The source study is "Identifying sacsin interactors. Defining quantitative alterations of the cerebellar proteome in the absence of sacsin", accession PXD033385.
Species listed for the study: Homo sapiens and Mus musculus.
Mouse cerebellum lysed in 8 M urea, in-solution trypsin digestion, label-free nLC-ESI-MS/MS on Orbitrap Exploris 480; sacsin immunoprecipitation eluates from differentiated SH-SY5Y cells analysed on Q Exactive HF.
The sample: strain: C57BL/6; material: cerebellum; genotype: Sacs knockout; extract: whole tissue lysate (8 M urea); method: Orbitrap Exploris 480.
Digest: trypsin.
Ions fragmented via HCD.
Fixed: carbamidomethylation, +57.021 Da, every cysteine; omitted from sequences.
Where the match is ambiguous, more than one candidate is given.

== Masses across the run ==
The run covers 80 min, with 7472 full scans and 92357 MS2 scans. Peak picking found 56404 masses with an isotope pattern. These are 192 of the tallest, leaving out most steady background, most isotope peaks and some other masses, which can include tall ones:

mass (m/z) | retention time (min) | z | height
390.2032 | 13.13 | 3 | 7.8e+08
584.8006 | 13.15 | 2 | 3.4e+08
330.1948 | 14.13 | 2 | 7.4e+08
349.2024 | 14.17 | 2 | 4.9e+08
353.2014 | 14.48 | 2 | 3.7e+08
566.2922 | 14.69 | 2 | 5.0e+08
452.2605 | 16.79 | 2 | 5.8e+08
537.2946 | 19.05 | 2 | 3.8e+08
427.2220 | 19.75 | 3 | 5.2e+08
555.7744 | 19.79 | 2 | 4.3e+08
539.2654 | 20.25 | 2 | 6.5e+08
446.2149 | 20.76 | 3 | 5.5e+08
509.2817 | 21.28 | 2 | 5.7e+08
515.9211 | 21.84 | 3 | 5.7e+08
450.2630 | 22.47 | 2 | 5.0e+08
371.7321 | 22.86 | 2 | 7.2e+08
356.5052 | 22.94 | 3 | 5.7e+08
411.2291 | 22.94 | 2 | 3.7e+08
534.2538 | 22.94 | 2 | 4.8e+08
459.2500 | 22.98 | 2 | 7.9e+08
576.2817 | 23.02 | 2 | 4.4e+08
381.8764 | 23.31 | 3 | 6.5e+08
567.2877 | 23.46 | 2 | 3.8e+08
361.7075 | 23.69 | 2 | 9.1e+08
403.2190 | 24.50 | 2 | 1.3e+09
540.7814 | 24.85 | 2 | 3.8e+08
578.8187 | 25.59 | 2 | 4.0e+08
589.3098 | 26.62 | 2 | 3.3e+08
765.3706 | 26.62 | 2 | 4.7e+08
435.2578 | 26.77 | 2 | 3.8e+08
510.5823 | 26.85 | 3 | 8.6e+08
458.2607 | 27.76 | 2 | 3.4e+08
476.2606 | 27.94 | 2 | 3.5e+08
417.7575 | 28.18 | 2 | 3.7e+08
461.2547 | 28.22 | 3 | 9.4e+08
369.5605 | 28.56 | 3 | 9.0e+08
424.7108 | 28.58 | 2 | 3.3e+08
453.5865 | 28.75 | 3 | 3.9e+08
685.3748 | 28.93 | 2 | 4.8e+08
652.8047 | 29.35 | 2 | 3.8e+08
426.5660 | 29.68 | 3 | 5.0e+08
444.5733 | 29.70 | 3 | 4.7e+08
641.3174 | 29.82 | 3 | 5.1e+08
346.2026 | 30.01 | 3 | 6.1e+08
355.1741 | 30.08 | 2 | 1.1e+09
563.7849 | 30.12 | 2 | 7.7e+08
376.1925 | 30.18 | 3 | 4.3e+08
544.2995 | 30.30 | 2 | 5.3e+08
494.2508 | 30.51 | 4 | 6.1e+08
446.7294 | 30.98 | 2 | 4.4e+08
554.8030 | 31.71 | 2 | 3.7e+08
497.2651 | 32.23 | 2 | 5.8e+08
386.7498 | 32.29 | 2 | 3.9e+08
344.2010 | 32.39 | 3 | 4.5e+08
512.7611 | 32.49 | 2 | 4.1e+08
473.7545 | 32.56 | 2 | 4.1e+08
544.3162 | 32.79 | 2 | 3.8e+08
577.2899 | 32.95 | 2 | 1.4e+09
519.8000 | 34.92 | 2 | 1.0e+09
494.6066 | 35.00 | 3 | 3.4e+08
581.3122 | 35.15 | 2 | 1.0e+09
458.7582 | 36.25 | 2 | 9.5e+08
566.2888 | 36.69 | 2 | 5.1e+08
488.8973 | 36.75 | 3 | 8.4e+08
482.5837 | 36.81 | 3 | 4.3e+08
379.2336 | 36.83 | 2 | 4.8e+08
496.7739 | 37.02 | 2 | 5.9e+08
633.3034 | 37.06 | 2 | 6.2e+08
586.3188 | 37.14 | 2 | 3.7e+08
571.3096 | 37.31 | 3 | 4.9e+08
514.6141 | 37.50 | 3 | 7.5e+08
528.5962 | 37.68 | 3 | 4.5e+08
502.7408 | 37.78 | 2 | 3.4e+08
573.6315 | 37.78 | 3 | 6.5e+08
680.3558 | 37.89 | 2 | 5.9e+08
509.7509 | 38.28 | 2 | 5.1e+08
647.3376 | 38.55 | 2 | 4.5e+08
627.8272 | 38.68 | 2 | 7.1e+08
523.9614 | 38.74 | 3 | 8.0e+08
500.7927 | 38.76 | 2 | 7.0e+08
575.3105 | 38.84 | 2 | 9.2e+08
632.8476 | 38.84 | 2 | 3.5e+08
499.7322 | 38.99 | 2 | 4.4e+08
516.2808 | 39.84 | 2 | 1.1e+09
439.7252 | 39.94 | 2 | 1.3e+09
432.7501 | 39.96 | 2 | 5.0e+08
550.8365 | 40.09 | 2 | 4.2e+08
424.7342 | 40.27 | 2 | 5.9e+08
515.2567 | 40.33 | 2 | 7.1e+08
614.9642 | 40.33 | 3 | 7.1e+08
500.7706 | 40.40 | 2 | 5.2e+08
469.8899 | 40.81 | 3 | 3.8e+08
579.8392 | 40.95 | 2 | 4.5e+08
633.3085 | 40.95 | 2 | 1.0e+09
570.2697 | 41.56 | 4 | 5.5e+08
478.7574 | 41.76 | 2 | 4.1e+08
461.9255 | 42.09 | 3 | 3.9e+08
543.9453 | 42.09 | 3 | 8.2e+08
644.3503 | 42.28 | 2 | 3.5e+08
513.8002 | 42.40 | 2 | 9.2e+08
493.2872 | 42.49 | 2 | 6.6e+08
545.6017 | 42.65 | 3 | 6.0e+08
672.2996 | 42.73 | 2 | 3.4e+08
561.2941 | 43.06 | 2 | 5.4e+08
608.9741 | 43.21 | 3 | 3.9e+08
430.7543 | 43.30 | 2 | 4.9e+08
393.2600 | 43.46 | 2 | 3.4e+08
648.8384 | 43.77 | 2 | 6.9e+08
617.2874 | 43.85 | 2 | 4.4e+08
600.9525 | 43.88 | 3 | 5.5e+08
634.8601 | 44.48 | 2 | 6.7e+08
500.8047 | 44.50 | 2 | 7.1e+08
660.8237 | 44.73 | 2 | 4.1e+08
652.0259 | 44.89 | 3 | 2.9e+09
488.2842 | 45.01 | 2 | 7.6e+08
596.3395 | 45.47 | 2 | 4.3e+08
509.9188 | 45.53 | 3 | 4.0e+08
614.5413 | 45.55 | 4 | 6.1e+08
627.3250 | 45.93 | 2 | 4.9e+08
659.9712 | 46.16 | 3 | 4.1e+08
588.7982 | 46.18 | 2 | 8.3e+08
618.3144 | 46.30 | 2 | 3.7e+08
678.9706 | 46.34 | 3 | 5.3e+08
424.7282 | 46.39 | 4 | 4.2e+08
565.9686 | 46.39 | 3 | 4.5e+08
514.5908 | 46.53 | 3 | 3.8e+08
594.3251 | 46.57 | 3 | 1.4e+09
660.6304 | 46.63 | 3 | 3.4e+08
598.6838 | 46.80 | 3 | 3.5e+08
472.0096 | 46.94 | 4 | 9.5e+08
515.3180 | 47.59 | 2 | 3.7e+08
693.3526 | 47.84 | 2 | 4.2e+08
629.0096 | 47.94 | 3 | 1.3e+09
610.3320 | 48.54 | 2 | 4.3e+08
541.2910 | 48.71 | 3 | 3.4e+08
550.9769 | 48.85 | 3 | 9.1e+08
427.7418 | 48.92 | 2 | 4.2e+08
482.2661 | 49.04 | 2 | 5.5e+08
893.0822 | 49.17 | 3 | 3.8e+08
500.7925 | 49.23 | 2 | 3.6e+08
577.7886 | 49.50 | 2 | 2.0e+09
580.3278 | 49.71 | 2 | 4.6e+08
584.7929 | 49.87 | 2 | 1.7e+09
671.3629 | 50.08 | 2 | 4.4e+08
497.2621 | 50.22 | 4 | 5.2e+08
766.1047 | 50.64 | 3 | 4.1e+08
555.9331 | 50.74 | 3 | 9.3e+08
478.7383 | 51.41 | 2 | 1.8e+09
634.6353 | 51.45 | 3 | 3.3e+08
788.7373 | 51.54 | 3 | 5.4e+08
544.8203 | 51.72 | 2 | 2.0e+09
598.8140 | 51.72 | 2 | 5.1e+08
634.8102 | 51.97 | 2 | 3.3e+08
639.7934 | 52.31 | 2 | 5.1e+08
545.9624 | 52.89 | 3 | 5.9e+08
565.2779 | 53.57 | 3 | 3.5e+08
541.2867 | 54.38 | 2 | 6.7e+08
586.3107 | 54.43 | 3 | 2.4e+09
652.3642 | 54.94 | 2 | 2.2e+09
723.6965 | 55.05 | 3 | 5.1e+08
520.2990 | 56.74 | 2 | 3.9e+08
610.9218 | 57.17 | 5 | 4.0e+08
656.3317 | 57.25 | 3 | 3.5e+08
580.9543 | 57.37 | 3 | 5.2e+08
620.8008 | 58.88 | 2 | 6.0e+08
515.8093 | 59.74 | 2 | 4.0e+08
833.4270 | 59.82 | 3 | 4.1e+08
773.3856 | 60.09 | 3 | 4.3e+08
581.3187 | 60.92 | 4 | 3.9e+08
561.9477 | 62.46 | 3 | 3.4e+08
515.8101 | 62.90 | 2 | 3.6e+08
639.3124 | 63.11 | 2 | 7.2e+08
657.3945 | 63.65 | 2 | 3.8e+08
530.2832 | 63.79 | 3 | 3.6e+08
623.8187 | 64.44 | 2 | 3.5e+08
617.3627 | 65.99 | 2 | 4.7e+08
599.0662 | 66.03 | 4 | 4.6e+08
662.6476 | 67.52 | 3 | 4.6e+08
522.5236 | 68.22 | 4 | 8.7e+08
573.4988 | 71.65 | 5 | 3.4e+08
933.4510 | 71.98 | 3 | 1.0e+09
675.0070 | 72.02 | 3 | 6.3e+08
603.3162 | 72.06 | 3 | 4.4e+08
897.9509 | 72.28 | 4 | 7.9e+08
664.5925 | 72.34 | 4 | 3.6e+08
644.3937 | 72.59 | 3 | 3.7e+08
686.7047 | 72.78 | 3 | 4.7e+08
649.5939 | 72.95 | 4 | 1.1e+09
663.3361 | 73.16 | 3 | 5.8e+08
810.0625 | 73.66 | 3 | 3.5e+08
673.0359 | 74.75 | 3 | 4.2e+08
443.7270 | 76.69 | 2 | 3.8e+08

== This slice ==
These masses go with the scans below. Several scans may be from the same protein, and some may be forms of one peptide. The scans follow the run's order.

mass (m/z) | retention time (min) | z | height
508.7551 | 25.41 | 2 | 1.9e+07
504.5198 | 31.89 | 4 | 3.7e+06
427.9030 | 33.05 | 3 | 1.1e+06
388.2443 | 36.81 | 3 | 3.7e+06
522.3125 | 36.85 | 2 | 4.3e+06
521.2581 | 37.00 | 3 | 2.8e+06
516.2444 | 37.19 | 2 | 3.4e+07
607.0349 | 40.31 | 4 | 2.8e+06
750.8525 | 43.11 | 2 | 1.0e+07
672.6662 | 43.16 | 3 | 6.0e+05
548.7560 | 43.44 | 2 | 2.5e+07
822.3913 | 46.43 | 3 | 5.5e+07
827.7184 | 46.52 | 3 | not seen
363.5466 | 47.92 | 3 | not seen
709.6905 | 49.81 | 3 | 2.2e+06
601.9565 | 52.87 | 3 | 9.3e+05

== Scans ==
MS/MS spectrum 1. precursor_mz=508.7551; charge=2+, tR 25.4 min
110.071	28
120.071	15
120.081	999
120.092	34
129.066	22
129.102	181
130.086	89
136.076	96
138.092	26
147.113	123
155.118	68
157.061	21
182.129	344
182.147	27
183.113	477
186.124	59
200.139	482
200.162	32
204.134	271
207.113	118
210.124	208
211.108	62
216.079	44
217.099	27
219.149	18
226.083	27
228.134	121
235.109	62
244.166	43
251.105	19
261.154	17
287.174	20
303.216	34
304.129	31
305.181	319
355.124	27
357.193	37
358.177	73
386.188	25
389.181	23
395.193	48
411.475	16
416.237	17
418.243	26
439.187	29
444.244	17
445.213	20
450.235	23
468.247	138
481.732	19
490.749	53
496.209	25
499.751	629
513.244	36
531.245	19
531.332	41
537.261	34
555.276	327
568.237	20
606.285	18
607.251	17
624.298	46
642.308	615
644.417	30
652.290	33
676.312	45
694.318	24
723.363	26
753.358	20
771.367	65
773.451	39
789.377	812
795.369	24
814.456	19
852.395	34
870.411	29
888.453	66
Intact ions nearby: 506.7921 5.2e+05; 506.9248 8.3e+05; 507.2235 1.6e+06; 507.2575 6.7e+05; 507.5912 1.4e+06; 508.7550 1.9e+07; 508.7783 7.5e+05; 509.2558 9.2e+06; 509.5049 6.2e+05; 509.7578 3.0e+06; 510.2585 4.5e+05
Peptide call: QVFSSYTGK (99%)
Explained peaks: 120.081 -> immonium F, 129.102 -> y1-H2O, 130.086 -> y1-NH3, 136.076 -> immonium Y, 147.113 -> y1, 186.124 -> y2-H2O, 200.139 -> a2, 204.134 -> y2, 207.113 -> internal FS-CO, 210.124 -> b2-H2O, 211.108 -> b2-NH3, 217.099 -> internal FS-H2O, 228.134 -> b2, 235.109 -> internal FS, 287.174 -> y3-H2O, 305.181 -> y3, 357.193 -> b3-H2O, 358.177 -> b3-NH3, 386.188 -> y7-H2O(2+), 395.193 -> y7(2+), 450.235 -> y4-H2O, 468.247 -> y4, 499.751 -> prec-H2O(2+), 537.261 -> y5-H2O, 555.276 -> y5, 624.298 -> y6-H2O, 642.308 -> y6, 694.318 -> b6-H2O, 771.367 -> y7-H2O, 789.377 -> y7, 795.369 -> b7-H2O, 852.395 -> b8-H2O, 888.453 -> y8

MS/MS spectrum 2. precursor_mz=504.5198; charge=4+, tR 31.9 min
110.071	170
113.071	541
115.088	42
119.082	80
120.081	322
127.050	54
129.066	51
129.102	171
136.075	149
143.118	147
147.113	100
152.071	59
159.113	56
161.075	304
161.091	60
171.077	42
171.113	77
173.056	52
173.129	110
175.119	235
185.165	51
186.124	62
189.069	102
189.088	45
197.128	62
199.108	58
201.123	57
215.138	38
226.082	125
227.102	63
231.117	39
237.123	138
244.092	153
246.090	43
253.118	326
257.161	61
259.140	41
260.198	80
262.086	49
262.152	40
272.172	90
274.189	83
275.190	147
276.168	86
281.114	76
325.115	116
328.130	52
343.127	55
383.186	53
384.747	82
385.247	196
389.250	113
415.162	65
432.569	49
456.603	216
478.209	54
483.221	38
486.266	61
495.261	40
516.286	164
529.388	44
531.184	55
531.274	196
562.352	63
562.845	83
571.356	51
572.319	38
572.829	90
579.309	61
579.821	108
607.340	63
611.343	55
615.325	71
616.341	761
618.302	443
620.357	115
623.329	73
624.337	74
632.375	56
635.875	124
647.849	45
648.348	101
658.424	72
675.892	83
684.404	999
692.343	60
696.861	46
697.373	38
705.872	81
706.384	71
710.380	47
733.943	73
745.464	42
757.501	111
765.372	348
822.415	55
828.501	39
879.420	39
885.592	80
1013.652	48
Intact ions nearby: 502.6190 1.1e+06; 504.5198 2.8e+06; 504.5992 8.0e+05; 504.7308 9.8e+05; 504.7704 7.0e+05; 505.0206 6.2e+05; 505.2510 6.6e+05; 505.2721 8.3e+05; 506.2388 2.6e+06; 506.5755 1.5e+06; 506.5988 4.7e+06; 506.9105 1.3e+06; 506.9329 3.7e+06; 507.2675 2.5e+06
Peptide call: GMGDSTVPEQQKVELLRK (99%)
Explained peaks: 129.102 -> y1-H2O, 147.113 -> y1, 161.075 -> a2, 189.069 -> b2, 246.090 -> b3, 456.603 -> y11(3+), 483.221 -> internal PEQQ, 529.388 -> y4, 531.184 -> b6-H2O, 562.352 -> y9-H2O(2+), 562.845 -> y9-NH3(2+), 571.356 -> y9(2+), 635.875 -> y10(2+), 658.424 -> y5, 675.892 -> y11-NH3(2+), 684.404 -> y11(2+), 710.380 -> internal PEQQKV, 733.943 -> y12(2+), 757.501 -> y6, 885.592 -> y7, 1013.652 -> y8

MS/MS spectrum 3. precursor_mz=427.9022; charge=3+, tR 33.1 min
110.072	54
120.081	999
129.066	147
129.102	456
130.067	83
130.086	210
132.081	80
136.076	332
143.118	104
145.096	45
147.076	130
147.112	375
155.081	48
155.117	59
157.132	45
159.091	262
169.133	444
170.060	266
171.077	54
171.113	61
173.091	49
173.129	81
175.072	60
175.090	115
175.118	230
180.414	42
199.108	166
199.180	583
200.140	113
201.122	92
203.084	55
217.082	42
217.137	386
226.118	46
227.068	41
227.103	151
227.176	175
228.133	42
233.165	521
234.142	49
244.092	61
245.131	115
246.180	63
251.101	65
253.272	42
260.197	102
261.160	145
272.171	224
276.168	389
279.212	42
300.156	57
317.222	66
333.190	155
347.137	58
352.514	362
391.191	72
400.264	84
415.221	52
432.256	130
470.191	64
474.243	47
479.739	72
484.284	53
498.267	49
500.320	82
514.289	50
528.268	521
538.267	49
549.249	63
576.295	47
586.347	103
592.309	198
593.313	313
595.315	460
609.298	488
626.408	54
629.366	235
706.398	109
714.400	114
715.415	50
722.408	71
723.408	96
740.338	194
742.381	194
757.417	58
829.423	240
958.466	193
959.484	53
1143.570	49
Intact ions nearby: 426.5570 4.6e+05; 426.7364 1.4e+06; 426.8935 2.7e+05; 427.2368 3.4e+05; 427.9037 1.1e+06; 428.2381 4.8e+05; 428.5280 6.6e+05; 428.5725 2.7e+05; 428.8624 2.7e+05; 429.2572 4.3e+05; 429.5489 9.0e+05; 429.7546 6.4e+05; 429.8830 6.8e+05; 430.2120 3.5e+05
Peptide call: LLPEDQWKPR (99%)
Explained peaks: 159.091 -> immonium W, 175.118 -> y1, 199.180 -> a2, 227.176 -> b2, 272.171 -> y2, 352.514 -> y8(3+), 400.264 -> y3, 415.221 -> y6(2+), 479.739 -> y7(2+), 528.268 -> y8(2+), 576.295 -> y9-NH3(2+), 586.347 -> y4, 714.400 -> y5, 829.423 -> y6, 958.466 -> y7

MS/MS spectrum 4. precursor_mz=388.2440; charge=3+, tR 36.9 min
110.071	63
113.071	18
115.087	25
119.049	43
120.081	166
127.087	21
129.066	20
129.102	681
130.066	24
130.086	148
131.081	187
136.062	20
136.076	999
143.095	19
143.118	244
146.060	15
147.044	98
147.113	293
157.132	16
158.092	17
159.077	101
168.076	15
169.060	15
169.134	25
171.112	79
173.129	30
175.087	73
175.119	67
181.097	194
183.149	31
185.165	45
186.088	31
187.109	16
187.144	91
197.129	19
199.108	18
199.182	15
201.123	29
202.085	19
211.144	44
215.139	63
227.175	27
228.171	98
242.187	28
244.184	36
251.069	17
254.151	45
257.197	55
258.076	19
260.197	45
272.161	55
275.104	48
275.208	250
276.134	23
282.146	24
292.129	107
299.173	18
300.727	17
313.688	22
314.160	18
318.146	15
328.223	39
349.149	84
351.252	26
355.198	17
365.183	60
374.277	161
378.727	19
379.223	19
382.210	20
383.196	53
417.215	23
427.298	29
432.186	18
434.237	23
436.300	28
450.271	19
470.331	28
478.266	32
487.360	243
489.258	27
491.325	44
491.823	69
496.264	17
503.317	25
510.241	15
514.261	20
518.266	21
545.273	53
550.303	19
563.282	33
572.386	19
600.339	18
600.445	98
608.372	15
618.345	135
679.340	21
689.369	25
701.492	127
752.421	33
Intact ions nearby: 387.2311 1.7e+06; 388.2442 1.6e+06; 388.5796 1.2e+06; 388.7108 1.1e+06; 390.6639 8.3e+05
Peptide call: YQGLTILVKK (99%)
Explained peaks: 129.102 -> y1-H2O, 130.086 -> y1-NH3, 136.076 -> immonium Y, 143.118 -> internal GL-CO, 147.113 -> y1, 158.092 -> internal QG-CO, 171.112 -> internal GL, 186.088 -> internal QG, 187.144 -> internal LT-CO, 197.129 -> internal LT-H2O, 199.182 -> internal IL-CO, 215.139 -> internal LT, 227.175 -> internal IL, 228.171 -> internal VK, 244.184 -> y4(2+), 254.151 -> internal GLT-H2O, 257.197 -> y2-H2O, 272.161 -> internal GLT, 275.104 -> b2-NH3, 275.208 -> y2, 292.129 -> b2, 299.173 -> internal QGL, 300.727 -> y5(2+), 328.223 -> internal LTI, 349.149 -> b3, 351.252 -> y6(2+), 374.277 -> y3, 427.298 -> y8-H2O(2+), 436.300 -> y8(2+), 470.331 -> y4-NH3, 487.360 -> y4, 491.325 -> y9-H2O(2+), 491.823 -> y9-NH3(2+), 545.273 -> b5-H2O, 563.282 -> b5, 600.445 -> y5, 701.492 -> y6

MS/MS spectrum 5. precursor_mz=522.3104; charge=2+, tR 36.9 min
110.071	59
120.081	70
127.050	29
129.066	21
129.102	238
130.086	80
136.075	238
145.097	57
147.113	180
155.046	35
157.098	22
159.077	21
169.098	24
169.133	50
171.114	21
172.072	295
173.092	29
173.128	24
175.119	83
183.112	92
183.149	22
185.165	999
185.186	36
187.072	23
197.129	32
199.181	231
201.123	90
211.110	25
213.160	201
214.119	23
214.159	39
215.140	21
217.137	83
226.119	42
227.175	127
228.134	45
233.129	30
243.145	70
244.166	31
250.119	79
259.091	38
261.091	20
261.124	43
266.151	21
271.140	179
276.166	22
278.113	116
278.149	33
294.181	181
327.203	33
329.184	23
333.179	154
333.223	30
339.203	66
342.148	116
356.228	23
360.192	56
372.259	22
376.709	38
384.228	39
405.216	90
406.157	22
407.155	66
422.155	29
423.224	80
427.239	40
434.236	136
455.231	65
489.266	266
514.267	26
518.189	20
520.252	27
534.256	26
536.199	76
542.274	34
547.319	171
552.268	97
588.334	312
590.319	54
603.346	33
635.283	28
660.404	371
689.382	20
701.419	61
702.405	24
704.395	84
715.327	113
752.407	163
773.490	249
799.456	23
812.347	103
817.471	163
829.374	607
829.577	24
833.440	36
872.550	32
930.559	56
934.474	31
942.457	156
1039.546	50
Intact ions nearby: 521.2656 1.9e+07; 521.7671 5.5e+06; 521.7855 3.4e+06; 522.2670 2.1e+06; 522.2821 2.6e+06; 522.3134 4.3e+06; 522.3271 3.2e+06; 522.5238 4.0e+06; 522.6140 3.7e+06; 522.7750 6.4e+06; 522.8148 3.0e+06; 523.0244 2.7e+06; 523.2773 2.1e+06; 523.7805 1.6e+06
Peptide call: GNVILIGTTR (90%)
Explained peaks: 155.046 -> b2-NH3, 172.072 -> b2, 175.119 -> y1, 243.145 -> a3, 271.140 -> b3, 276.166 -> y2, 356.228 -> a4, 384.228 -> b4, 434.236 -> y4, 547.319 -> y5, 660.404 -> y6, 773.490 -> y7, 872.550 -> y8
Probably co-isolated: VINYEEFK, charge 2, m/z 521.26; its peaks: 147.113 -> y1, 213.160 -> b2, 294.181 -> y2, 327.203 -> b3, 423.224 -> y3, 552.268 -> y4, 715.327 -> y5, 829.374 -> y6, 942.457 -> y7

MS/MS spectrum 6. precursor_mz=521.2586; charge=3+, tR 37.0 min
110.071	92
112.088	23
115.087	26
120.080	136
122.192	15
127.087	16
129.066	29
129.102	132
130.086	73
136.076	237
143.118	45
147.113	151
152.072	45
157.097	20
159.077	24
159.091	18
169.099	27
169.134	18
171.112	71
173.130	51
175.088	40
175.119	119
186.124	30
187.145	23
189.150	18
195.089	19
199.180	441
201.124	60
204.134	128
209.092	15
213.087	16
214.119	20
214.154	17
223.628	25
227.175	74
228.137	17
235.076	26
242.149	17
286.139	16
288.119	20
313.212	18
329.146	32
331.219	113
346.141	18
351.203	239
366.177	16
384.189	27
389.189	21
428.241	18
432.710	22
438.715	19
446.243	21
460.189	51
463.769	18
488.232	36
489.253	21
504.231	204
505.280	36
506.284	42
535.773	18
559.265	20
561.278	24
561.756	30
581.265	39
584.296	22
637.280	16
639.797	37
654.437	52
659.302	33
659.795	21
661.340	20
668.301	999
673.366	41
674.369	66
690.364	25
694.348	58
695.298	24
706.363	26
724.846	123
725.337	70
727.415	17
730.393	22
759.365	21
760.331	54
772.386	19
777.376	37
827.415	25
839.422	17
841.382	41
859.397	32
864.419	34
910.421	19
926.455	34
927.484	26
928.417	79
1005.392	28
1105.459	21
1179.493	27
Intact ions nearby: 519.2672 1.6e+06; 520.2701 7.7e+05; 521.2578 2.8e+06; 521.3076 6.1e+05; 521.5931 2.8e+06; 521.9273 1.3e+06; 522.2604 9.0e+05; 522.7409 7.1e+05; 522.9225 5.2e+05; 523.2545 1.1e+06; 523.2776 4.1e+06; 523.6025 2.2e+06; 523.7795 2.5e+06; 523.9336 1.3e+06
Peptide call: LIGGVDMVTDDDRR (99%)
Explained peaks: 112.088 -> immonium R-NH3, 129.102 -> internal GV-CO, 143.118 -> internal IG-CO, 157.097 -> internal GV, 171.112 -> internal IG, 173.130 -> internal VT-CO, 175.119 -> y1, 199.180 -> a2, 201.124 -> internal VT, 214.119 -> internal GGV, 223.628 -> y3(2+), 227.175 -> b2, 313.212 -> y2-H2O, 329.146 -> internal GGVD, 331.219 -> y2, 346.141 -> internal VDM, 428.241 -> y3-H2O, 438.715 -> y7(2+), 446.243 -> y3, 504.231 -> y8(2+), 561.278 -> y4, 561.756 -> y9(2+), 639.797 -> y11(2+), 659.302 -> y12-H2O(2+), 659.795 -> y12-NH3(2+), 668.301 -> y12(2+), 724.846 -> y13(2+), 760.331 -> y6-NH3, 859.397 -> y7-NH3, 1105.459 -> y9-NH3

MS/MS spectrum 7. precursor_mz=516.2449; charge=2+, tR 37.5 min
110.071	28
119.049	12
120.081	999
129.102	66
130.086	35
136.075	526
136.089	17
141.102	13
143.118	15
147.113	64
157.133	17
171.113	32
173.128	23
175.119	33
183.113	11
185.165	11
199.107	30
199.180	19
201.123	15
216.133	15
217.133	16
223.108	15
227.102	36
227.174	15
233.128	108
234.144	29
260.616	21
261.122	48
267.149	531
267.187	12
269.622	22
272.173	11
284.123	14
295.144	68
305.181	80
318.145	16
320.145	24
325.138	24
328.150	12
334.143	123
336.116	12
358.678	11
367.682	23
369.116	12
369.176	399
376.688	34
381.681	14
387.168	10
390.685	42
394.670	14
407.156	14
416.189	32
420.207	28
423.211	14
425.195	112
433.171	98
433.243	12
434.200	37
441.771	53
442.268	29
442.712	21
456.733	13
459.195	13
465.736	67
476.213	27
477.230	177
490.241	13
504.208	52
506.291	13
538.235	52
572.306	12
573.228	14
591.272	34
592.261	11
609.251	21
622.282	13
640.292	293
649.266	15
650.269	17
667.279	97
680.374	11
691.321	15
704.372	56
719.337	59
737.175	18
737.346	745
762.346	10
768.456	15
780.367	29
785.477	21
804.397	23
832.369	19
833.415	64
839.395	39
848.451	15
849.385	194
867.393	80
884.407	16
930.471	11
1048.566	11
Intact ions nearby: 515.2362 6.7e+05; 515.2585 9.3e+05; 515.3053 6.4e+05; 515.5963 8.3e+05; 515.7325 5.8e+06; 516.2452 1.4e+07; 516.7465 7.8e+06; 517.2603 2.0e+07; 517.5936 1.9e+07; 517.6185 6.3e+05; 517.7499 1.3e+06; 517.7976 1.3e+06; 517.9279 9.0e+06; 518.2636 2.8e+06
Peptide call: FFPYGDASK (99%)
Explained peaks: 120.081 -> immonium F, 129.102 -> y1-H2O, 130.086 -> y1-NH3, 136.075 -> immonium Y, 147.113 -> y1, 216.133 -> y2-H2O, 233.128 -> internal PY-CO, 234.144 -> y2, 261.122 -> internal PY, 267.149 -> a2, 295.144 -> b2, 305.181 -> y3, 318.145 -> internal PYG, 336.116 -> internal YGD, 369.176 -> y7(2+), 407.156 -> internal YGDA, 420.207 -> y4, 433.171 -> internal PYGD, 434.200 -> y8-NH3(2+), 442.712 -> y8(2+), 477.230 -> y5, 504.208 -> internal PYGDA, 622.282 -> y6-H2O, 640.292 -> y6, 719.337 -> y7-H2O, 737.346 -> y7, 867.393 -> y8-NH3, 884.407 -> y8
Probably co-isolated: TPELTWER, charge 2, m/z 516.26; its peaks: 175.119 -> y1, 199.107 -> b2, 328.150 -> b3, 490.241 -> y3, 704.372 -> y5, 833.415 -> y6, 930.471 -> y7

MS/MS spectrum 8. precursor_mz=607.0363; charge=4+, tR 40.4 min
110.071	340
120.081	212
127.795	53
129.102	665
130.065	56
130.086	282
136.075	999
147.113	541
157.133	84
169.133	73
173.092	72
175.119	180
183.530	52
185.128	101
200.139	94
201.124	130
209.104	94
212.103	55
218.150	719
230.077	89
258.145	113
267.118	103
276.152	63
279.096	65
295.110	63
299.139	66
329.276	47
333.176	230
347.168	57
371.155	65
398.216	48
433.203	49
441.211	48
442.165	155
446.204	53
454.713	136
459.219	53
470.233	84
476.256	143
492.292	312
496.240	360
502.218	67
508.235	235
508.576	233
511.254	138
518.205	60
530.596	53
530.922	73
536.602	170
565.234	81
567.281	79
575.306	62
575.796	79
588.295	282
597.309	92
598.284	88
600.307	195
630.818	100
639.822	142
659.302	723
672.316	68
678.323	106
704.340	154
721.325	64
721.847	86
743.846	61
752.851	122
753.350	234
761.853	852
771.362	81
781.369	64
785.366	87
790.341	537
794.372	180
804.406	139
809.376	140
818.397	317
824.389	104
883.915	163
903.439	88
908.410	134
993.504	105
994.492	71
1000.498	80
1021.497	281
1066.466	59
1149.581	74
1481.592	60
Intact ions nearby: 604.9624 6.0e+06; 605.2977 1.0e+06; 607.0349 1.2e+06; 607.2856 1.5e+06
Peptide call: AHRWQDNIKEEDIMYYDAK (99%)
Explained peaks: 110.071 -> immonium H, 129.102 -> y1-H2O, 130.086 -> y1-NH3, 136.075 -> immonium Y, 147.113 -> y1, 200.139 -> y2-H2O, 201.124 -> y2-NH3, 209.104 -> b2, 218.150 -> y2, 230.077 -> internal DN, 258.145 -> internal KE, 267.118 -> internal MY-CO, 279.096 -> internal YD, 295.110 -> internal MY, 333.176 -> y3, 454.713 -> b7(2+), 496.240 -> y4, 508.235 -> b12(3+), 511.254 -> b8(2+), 575.306 -> b9(2+), 630.818 -> b10-H2O(2+), 639.822 -> b10(2+), 659.302 -> y5, 704.340 -> b11(2+), 752.851 -> b12-H2O(2+), 753.350 -> b12-NH3(2+), 761.853 -> b12(2+), 785.366 -> y18(3+), 790.341 -> y6, 794.372 -> b6, 818.397 -> b13(2+), 883.915 -> b14(2+), 903.439 -> y7, 908.410 -> b7, 993.504 -> a8, 1021.497 -> b8, 1149.581 -> b9

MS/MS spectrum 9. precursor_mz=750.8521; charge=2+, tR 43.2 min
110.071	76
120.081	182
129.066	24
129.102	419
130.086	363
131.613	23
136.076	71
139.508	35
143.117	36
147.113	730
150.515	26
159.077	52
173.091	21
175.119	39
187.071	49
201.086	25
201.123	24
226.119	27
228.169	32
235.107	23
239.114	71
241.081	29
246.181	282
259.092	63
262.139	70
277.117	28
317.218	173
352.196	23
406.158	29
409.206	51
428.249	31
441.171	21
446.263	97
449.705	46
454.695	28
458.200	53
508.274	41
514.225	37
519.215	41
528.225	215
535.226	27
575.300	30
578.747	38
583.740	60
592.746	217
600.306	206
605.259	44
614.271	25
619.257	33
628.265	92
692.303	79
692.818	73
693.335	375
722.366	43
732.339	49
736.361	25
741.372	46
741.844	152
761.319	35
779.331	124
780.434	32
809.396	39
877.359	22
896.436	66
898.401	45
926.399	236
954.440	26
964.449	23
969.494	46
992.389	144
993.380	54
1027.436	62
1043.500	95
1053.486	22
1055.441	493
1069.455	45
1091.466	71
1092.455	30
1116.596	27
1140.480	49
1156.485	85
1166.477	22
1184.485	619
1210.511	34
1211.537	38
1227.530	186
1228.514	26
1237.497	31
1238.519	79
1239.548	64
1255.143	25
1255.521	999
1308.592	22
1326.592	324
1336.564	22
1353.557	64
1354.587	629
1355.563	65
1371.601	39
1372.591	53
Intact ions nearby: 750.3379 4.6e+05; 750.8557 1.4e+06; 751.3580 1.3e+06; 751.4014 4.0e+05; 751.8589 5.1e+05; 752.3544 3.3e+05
Peptide call: DADRFSSFEEAVK (99%)
Explained peaks: 120.081 -> immonium F, 129.102 -> y1-H2O, 130.086 -> y1-NH3, 147.113 -> y1, 159.077 -> a2, 173.091 -> internal EA-CO, 187.071 -> b2, 201.086 -> internal EA, 228.169 -> y2-H2O, 235.107 -> internal FS, 241.081 -> internal EE-H2O, 246.181 -> y2, 259.092 -> internal EE, 277.117 -> internal FE, 317.218 -> y3, 406.158 -> internal FEE, 428.249 -> y4-H2O, 441.171 -> b4-NH3, 446.263 -> y4, 454.695 -> b8-H2O(2+), 458.200 -> b4, 519.215 -> b9-H2O(2+), 528.225 -> b9(2+), 575.300 -> y5, 583.740 -> b10-H2O(2+), 592.746 -> b10(2+), 600.306 -> y10(2+), 619.257 -> b11-H2O(2+), 628.265 -> b11(2+), 692.303 -> b6, 693.335 -> y12(2+), 722.366 -> y6, 741.844 -> prec-H2O(2+), 761.319 -> b7-H2O, 779.331 -> b7, 809.396 -> y7, 896.436 -> y8, 898.401 -> a8, 926.399 -> b8, 1043.500 -> y9, 1055.441 -> b9, 1156.485 -> a10, 1166.477 -> b10-H2O, 1184.485 -> b10, 1227.530 -> a11, 1255.521 -> b11, 1326.592 -> a12, 1354.587 -> b12

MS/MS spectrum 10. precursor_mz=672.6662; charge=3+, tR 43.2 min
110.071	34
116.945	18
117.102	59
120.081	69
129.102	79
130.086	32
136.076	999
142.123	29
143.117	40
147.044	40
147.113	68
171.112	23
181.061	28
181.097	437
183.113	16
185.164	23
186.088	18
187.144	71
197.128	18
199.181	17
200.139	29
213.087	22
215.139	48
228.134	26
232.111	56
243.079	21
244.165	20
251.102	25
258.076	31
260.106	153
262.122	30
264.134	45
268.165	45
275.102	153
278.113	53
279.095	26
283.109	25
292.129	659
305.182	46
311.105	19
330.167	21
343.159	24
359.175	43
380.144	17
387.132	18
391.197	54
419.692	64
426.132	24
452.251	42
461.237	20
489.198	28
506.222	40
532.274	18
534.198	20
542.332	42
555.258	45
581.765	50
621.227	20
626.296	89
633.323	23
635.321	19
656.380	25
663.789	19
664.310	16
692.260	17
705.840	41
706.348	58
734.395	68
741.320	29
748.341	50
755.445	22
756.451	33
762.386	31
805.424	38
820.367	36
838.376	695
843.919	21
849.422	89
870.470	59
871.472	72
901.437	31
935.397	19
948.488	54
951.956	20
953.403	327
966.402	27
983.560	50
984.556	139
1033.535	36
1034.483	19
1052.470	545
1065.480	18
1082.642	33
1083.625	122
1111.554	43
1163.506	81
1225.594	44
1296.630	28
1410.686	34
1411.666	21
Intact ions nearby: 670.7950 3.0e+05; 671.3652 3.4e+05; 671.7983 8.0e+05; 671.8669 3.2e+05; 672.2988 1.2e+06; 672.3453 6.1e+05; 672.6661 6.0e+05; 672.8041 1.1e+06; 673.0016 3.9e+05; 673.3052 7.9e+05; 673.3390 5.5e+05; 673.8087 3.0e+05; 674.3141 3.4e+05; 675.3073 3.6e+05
Peptide call: LTDYINANYVDGYNRPK (99%)
Explained peaks: 129.102 -> y1-H2O, 130.086 -> y1-NH3, 136.076 -> immonium Y, 147.113 -> y1, 187.144 -> a2, 197.128 -> b2-H2O, 215.139 -> b2, 244.165 -> y2, 330.167 -> b3, 380.144 -> internal TDY, 391.197 -> internal YIN, 506.222 -> internal DYIN, 705.840 -> y12(2+), 734.395 -> y6, 762.386 -> y13(2+), 843.919 -> y14(2+), 849.422 -> y7, 901.437 -> y15(2+), 948.488 -> y8, 951.956 -> y16(2+), 1111.554 -> y9, 1225.594 -> y10, 1296.630 -> y11, 1410.686 -> y12
Probably co-isolated: VCVLDVNPQAVK, charge 2, m/z 671.36; its peaks: 260.106 -> b2, 359.175 -> b3, 542.332 -> y5, 755.445 -> y7, 870.470 -> y8

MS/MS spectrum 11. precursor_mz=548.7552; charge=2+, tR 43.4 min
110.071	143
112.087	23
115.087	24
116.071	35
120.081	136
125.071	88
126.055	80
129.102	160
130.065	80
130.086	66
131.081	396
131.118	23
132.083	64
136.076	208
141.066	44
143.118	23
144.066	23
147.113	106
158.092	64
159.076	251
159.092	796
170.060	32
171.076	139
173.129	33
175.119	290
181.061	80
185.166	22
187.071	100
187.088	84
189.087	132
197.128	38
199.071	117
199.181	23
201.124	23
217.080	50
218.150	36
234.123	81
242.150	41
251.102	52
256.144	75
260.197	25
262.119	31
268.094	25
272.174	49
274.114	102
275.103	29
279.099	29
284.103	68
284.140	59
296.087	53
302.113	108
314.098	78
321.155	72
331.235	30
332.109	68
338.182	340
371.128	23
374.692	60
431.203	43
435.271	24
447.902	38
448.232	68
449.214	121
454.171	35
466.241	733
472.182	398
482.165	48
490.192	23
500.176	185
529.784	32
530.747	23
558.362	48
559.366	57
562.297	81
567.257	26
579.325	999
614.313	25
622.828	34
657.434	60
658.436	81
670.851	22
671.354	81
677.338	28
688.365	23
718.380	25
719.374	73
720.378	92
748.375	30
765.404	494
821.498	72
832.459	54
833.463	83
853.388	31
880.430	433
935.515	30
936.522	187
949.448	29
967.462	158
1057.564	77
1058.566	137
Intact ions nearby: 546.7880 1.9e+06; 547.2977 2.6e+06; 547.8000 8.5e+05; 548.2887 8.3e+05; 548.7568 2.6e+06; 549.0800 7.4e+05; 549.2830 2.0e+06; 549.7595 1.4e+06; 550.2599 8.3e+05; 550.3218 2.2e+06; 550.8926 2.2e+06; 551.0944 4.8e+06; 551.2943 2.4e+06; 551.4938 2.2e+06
Peptide call: ESDWLQYR (99%)
Explained peaks: 112.087 -> immonium R-NH3, 136.076 -> immonium Y, 158.092 -> y1-NH3, 159.092 -> immonium W, 175.119 -> y1, 189.087 -> a2, 199.071 -> b2-H2O, 217.080 -> b2, 242.150 -> internal LQ, 302.113 -> internal DW, 314.098 -> b3-H2O, 321.155 -> y2-NH3, 332.109 -> b3, 338.182 -> y2, 374.692 -> y5-NH3(2+), 448.232 -> y3-H2O, 449.214 -> y3-NH3, 466.241 -> y3, 500.176 -> b4-H2O, 562.297 -> y4-NH3, 579.325 -> y4, 748.375 -> y5-NH3, 765.404 -> y5, 880.430 -> y6, 949.448 -> y7-H2O, 967.462 -> y7

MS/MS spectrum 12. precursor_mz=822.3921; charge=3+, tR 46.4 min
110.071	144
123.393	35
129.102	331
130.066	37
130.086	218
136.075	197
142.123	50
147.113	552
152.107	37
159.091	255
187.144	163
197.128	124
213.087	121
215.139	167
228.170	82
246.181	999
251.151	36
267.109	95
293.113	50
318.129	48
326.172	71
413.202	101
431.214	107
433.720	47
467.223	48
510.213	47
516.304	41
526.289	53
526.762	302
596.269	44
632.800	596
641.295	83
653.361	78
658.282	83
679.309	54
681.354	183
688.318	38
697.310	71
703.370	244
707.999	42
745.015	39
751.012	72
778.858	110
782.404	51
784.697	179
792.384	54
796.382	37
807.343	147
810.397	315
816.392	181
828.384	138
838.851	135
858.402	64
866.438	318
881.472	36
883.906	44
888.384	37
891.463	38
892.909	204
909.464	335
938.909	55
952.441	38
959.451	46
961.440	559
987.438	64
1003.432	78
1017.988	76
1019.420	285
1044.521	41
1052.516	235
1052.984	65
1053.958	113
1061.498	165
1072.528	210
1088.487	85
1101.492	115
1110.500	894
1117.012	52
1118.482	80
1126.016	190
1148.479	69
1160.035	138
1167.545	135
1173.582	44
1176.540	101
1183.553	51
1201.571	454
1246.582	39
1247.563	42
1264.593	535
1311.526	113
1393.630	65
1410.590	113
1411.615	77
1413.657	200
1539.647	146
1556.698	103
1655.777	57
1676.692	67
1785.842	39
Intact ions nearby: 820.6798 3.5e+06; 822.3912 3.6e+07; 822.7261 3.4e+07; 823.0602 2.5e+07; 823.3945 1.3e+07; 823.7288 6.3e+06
Peptide call: LTESLHEVYEPDWYGREDVK (99%)
Explained peaks: 110.071 -> immonium H, 129.102 -> y1-H2O, 130.086 -> y1-NH3, 136.075 -> immonium Y, 147.113 -> y1, 159.091 -> immonium W, 187.144 -> a2, 197.128 -> b2-H2O, 213.087 -> internal PD, 215.139 -> b2, 228.170 -> y2-H2O, 246.181 -> y2, 251.151 -> internal LH, 267.109 -> internal HE, 293.113 -> internal YE, 318.129 -> internal TES, 326.172 -> b3-H2O, 413.202 -> b4-H2O, 431.214 -> b4, 433.720 -> y7(2+), 467.223 -> internal ESLH, 526.289 -> b5-H2O, 526.762 -> y8(2+), 632.800 -> y10(2+), 653.361 -> a6, 681.354 -> b6, 688.318 -> y11-H2O(2+), 703.370 -> y6, 707.999 -> y17(3+), 751.012 -> y18(3+), 778.858 -> y12(2+), 782.404 -> a7, 784.697 -> y19(3+), 792.384 -> b7-H2O, 810.397 -> b7, 816.392 -> prec-H2O(3+), 828.384 -> y13(2+), 866.438 -> y7, 881.472 -> a8, 883.906 -> y14-H2O(2+), 891.463 -> b8-H2O, 892.909 -> y14(2+), 909.464 -> b8, 952.441 -> y15-H2O(2+), 961.440 -> y15(2+), 1017.988 -> y16(2+), 1052.516 -> y8, 1052.984 -> b17(2+), 1061.498 -> y17(2+), 1072.528 -> b9, 1101.492 -> b18-H2O(2+), 1110.500 -> b18(2+), 1117.012 -> y18-H2O(2+), 1126.016 -> y18(2+), 1160.035 -> b19(2+), 1167.545 -> y9, 1173.582 -> a10, 1176.540 -> y19(2+), 1183.553 -> b10-H2O, 1201.571 -> b10, 1246.582 -> y10-H2O, 1247.563 -> y10-NH3, 1264.593 -> y10, 1393.630 -> y11, 1413.657 -> b12, 1556.698 -> y12, 1655.777 -> y13

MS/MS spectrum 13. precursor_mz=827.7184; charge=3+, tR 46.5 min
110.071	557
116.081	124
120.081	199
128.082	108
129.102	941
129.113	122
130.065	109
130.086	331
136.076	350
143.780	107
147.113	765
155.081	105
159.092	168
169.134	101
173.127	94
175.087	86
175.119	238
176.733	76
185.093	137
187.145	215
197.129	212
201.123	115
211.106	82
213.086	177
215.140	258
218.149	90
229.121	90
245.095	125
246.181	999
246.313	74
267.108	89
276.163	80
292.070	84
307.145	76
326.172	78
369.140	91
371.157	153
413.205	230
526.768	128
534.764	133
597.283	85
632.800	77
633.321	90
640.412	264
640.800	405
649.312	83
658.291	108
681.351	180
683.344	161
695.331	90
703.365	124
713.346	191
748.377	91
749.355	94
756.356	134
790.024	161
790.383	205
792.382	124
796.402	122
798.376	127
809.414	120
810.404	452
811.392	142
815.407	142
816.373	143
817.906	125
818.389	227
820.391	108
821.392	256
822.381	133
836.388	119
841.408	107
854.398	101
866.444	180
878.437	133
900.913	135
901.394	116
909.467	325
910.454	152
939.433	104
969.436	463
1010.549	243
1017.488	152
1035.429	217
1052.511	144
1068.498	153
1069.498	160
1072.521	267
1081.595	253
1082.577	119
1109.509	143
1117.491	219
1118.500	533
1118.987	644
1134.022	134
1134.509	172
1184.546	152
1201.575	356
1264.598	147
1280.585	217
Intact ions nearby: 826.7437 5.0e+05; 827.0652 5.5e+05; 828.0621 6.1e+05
Peptide call: LTESLHEVYEPDW(ox)YGREDVK (25%); LTESLHEVYEP(ox)DWYGREDVK (10%); something unlisted (65%)
These differ only in where the modification sits.
Explained peaks for the first candidate: 110.071 -> immonium H, 129.102 -> y1-H2O, 129.113 -> immonium R, 130.086 -> y1-NH3, 136.076 -> immonium Y, 147.113 -> y1, 159.092 -> immonium W, 173.127 -> internal SL-CO, 185.093 -> internal PD-CO, 187.145 -> a2, 197.129 -> b2-H2O, 201.123 -> internal SL, 211.106 -> internal EV-H2O, 213.086 -> internal PD, 215.140 -> b2, 229.121 -> internal EV, 246.181 -> y2, 267.108 -> internal HE, 326.172 -> b3-H2O, 413.205 -> b4-H2O, 534.764 -> y8(2+), 640.800 -> y10(2+), 681.351 -> b6, 703.365 -> y6, 792.382 -> b7-H2O, 810.404 -> b7, 836.388 -> y13(2+), 866.444 -> y7, 900.913 -> y14(2+), 909.467 -> b8, 969.436 -> y15(2+), 1068.498 -> y8, 1069.498 -> y17(2+), 1072.521 -> b9, 1109.509 -> b18-H2O(2+), 1118.500 -> b18(2+), 1134.022 -> y18(2+), 1184.546 -> y19(2+), 1201.575 -> b10, 1280.585 -> y10

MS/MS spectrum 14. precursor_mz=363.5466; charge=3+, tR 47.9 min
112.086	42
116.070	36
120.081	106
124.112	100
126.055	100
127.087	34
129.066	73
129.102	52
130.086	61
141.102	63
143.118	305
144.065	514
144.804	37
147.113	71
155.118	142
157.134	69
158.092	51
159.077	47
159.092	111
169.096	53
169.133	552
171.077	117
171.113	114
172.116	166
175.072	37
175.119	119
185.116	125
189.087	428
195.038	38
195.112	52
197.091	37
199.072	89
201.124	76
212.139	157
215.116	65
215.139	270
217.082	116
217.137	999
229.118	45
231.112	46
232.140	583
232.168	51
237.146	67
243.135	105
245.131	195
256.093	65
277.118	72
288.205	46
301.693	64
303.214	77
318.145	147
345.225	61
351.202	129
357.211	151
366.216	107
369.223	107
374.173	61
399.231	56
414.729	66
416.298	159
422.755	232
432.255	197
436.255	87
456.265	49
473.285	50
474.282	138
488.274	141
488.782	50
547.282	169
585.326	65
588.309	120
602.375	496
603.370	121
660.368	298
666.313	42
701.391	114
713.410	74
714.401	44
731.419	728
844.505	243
Peptide call: LMLEWIRK (99%)
Explained peaks: 112.086 -> immonium R-NH3, 129.102 -> y1-H2O, 130.086 -> y1-NH3, 147.113 -> y1, 159.092 -> immonium W, 217.137 -> a2, 245.131 -> b2, 301.693 -> y4(2+), 303.214 -> y2, 357.211 -> y5-H2O(2+), 366.216 -> y5(2+), 374.173 -> internal MLE, 416.298 -> y3, 422.755 -> y6(2+), 488.274 -> y7(2+), 602.375 -> y4, 713.410 -> y5-H2O, 714.401 -> y5-NH3, 731.419 -> y5, 844.505 -> y6

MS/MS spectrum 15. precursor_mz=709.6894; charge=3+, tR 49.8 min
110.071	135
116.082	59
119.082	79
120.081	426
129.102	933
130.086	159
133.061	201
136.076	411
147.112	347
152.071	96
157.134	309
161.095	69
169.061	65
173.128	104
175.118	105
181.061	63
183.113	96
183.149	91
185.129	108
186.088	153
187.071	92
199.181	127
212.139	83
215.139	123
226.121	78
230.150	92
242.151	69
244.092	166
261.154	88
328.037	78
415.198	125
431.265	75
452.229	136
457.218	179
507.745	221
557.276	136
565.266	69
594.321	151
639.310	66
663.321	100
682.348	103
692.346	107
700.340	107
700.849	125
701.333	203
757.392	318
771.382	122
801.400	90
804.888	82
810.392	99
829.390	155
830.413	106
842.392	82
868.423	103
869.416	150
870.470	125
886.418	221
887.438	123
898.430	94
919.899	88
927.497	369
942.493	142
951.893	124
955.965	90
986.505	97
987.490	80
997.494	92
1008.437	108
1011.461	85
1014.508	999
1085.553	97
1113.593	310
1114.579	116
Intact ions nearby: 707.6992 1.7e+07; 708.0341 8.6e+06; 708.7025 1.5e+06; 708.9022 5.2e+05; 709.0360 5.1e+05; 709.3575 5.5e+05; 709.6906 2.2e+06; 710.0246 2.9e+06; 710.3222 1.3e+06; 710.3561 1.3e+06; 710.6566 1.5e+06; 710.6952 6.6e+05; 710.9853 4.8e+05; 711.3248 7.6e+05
Peptide call: DQGRPFQGQVSGLYYNGLK (99%)
Explained peaks: 120.081 -> immonium F, 129.102 -> y1-H2O, 130.086 -> y1-NH3, 136.076 -> immonium Y, 147.112 -> y1, 186.088 -> internal QG, 244.092 -> b2, 415.198 -> b7(2+), 431.265 -> y4, 457.218 -> b4, 507.745 -> b9(2+), 557.276 -> b10(2+), 594.321 -> y5, 701.333 -> b6, 757.392 -> y6, 801.400 -> a7, 829.390 -> b7, 868.423 -> b8-H2O, 870.470 -> y7, 886.418 -> b8, 927.497 -> y8, 942.493 -> y17(2+), 997.494 -> y9-NH3, 1014.508 -> y9, 1113.593 -> y10

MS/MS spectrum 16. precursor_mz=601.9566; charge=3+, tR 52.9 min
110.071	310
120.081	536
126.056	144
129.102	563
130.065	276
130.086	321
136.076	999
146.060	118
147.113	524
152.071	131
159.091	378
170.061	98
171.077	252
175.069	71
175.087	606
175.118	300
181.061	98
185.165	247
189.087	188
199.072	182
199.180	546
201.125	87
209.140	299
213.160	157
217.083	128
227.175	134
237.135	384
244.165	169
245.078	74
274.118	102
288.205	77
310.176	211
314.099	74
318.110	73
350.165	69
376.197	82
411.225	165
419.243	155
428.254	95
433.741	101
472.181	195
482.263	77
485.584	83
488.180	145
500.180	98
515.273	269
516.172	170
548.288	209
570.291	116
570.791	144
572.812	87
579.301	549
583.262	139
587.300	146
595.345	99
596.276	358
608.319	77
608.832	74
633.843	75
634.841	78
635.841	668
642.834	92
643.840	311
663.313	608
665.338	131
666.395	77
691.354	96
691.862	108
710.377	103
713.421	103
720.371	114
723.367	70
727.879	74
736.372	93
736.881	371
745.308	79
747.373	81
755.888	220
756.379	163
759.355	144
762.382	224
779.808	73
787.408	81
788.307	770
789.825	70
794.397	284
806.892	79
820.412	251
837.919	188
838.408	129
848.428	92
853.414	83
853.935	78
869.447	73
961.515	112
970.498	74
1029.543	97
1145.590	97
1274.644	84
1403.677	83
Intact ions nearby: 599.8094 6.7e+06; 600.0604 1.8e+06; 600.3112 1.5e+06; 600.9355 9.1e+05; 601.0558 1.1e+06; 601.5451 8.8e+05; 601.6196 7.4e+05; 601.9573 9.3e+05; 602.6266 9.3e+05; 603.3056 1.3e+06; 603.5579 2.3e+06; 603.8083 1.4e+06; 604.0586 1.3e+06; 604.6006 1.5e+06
Peptide call: ESDW(ox)LQYRDLATYK (75%); something unlisted (25%)
Explained peaks: 129.102 -> y1-H2O, 130.086 -> y1-NH3, 136.076 -> immonium Y, 147.113 -> y1, 159.091 -> immonium W, 189.087 -> a2, 199.072 -> b2-H2O, 217.083 -> b2, 310.176 -> y2, 314.099 -> b3-H2O, 411.225 -> y3, 433.741 -> y7(2+), 482.263 -> y4, 515.273 -> y8(2+), 516.172 -> b4-H2O, 548.288 -> internal YRDL, 570.291 -> y9-H2O(2+), 570.791 -> y9-NH3(2+), 579.301 -> y9(2+), 595.345 -> y5, 596.276 -> prec-NH3(3+), 635.841 -> y10(2+), 710.377 -> y6, 727.879 -> y11-H2O(2+), 736.881 -> y11(2+), 794.397 -> y12(2+), 837.919 -> y13(2+), 1029.543 -> y8

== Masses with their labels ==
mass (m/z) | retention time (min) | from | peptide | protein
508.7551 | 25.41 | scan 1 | QVFSSYTGK | Ptprz1
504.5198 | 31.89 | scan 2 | GMGDSTVPEQQKVELLRK | Crat
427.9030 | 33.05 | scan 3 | LLPEDQWKPR | Dis3l2
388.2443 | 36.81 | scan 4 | YQGLTILVKK | Grin1
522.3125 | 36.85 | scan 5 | GNVILIGTTR | Eml1
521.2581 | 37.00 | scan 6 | LIGGVDMVTDDDRR | Fasn
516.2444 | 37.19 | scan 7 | FFPYGDASK | Vsnl1 (or a close relative)
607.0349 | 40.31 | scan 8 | AHRWQDNIKEEDIMYYDAK | Cacna2d2
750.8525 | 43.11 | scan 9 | DADRFSSFEEAVK | Ptprz1
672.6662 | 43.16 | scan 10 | LTDYINANYVDGYNRPK | Ptprz1
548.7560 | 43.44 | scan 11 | ESDWLQYR | Amph
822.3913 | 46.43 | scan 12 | LTESLHEVYEPDWYGREDVK | Amph
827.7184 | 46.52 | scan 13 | LTESLHEVYEPDW(ox)YGREDVK (only a guess) | Amph, if the peptide is right
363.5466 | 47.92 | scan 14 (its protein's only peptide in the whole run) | LMLEWIRK | Saal1 (rests on one peptide)
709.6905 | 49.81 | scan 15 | DQGRPFQGQVSGLYYNGLK | Nrxn2
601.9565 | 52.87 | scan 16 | ESDW(ox)LQYRDLATYK (uncertain) | Amph, if the peptide is right

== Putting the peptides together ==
- Scans 1, 9 and 10: 3 peptides of Receptor-type tyrosine-protein phosphatase zeta (Ptprz1, B9EKR1). These scans cover residues 159-171, 295-303 and 1776-1792 of its 2312 residues.
- Scans 11 and 12: 2 peptides of Amphiphysin (Amph, Q7TQF7). These scans cover residues 77-96 and 661-668 of its 686 residues. Scans 13 and 16 may belong here too.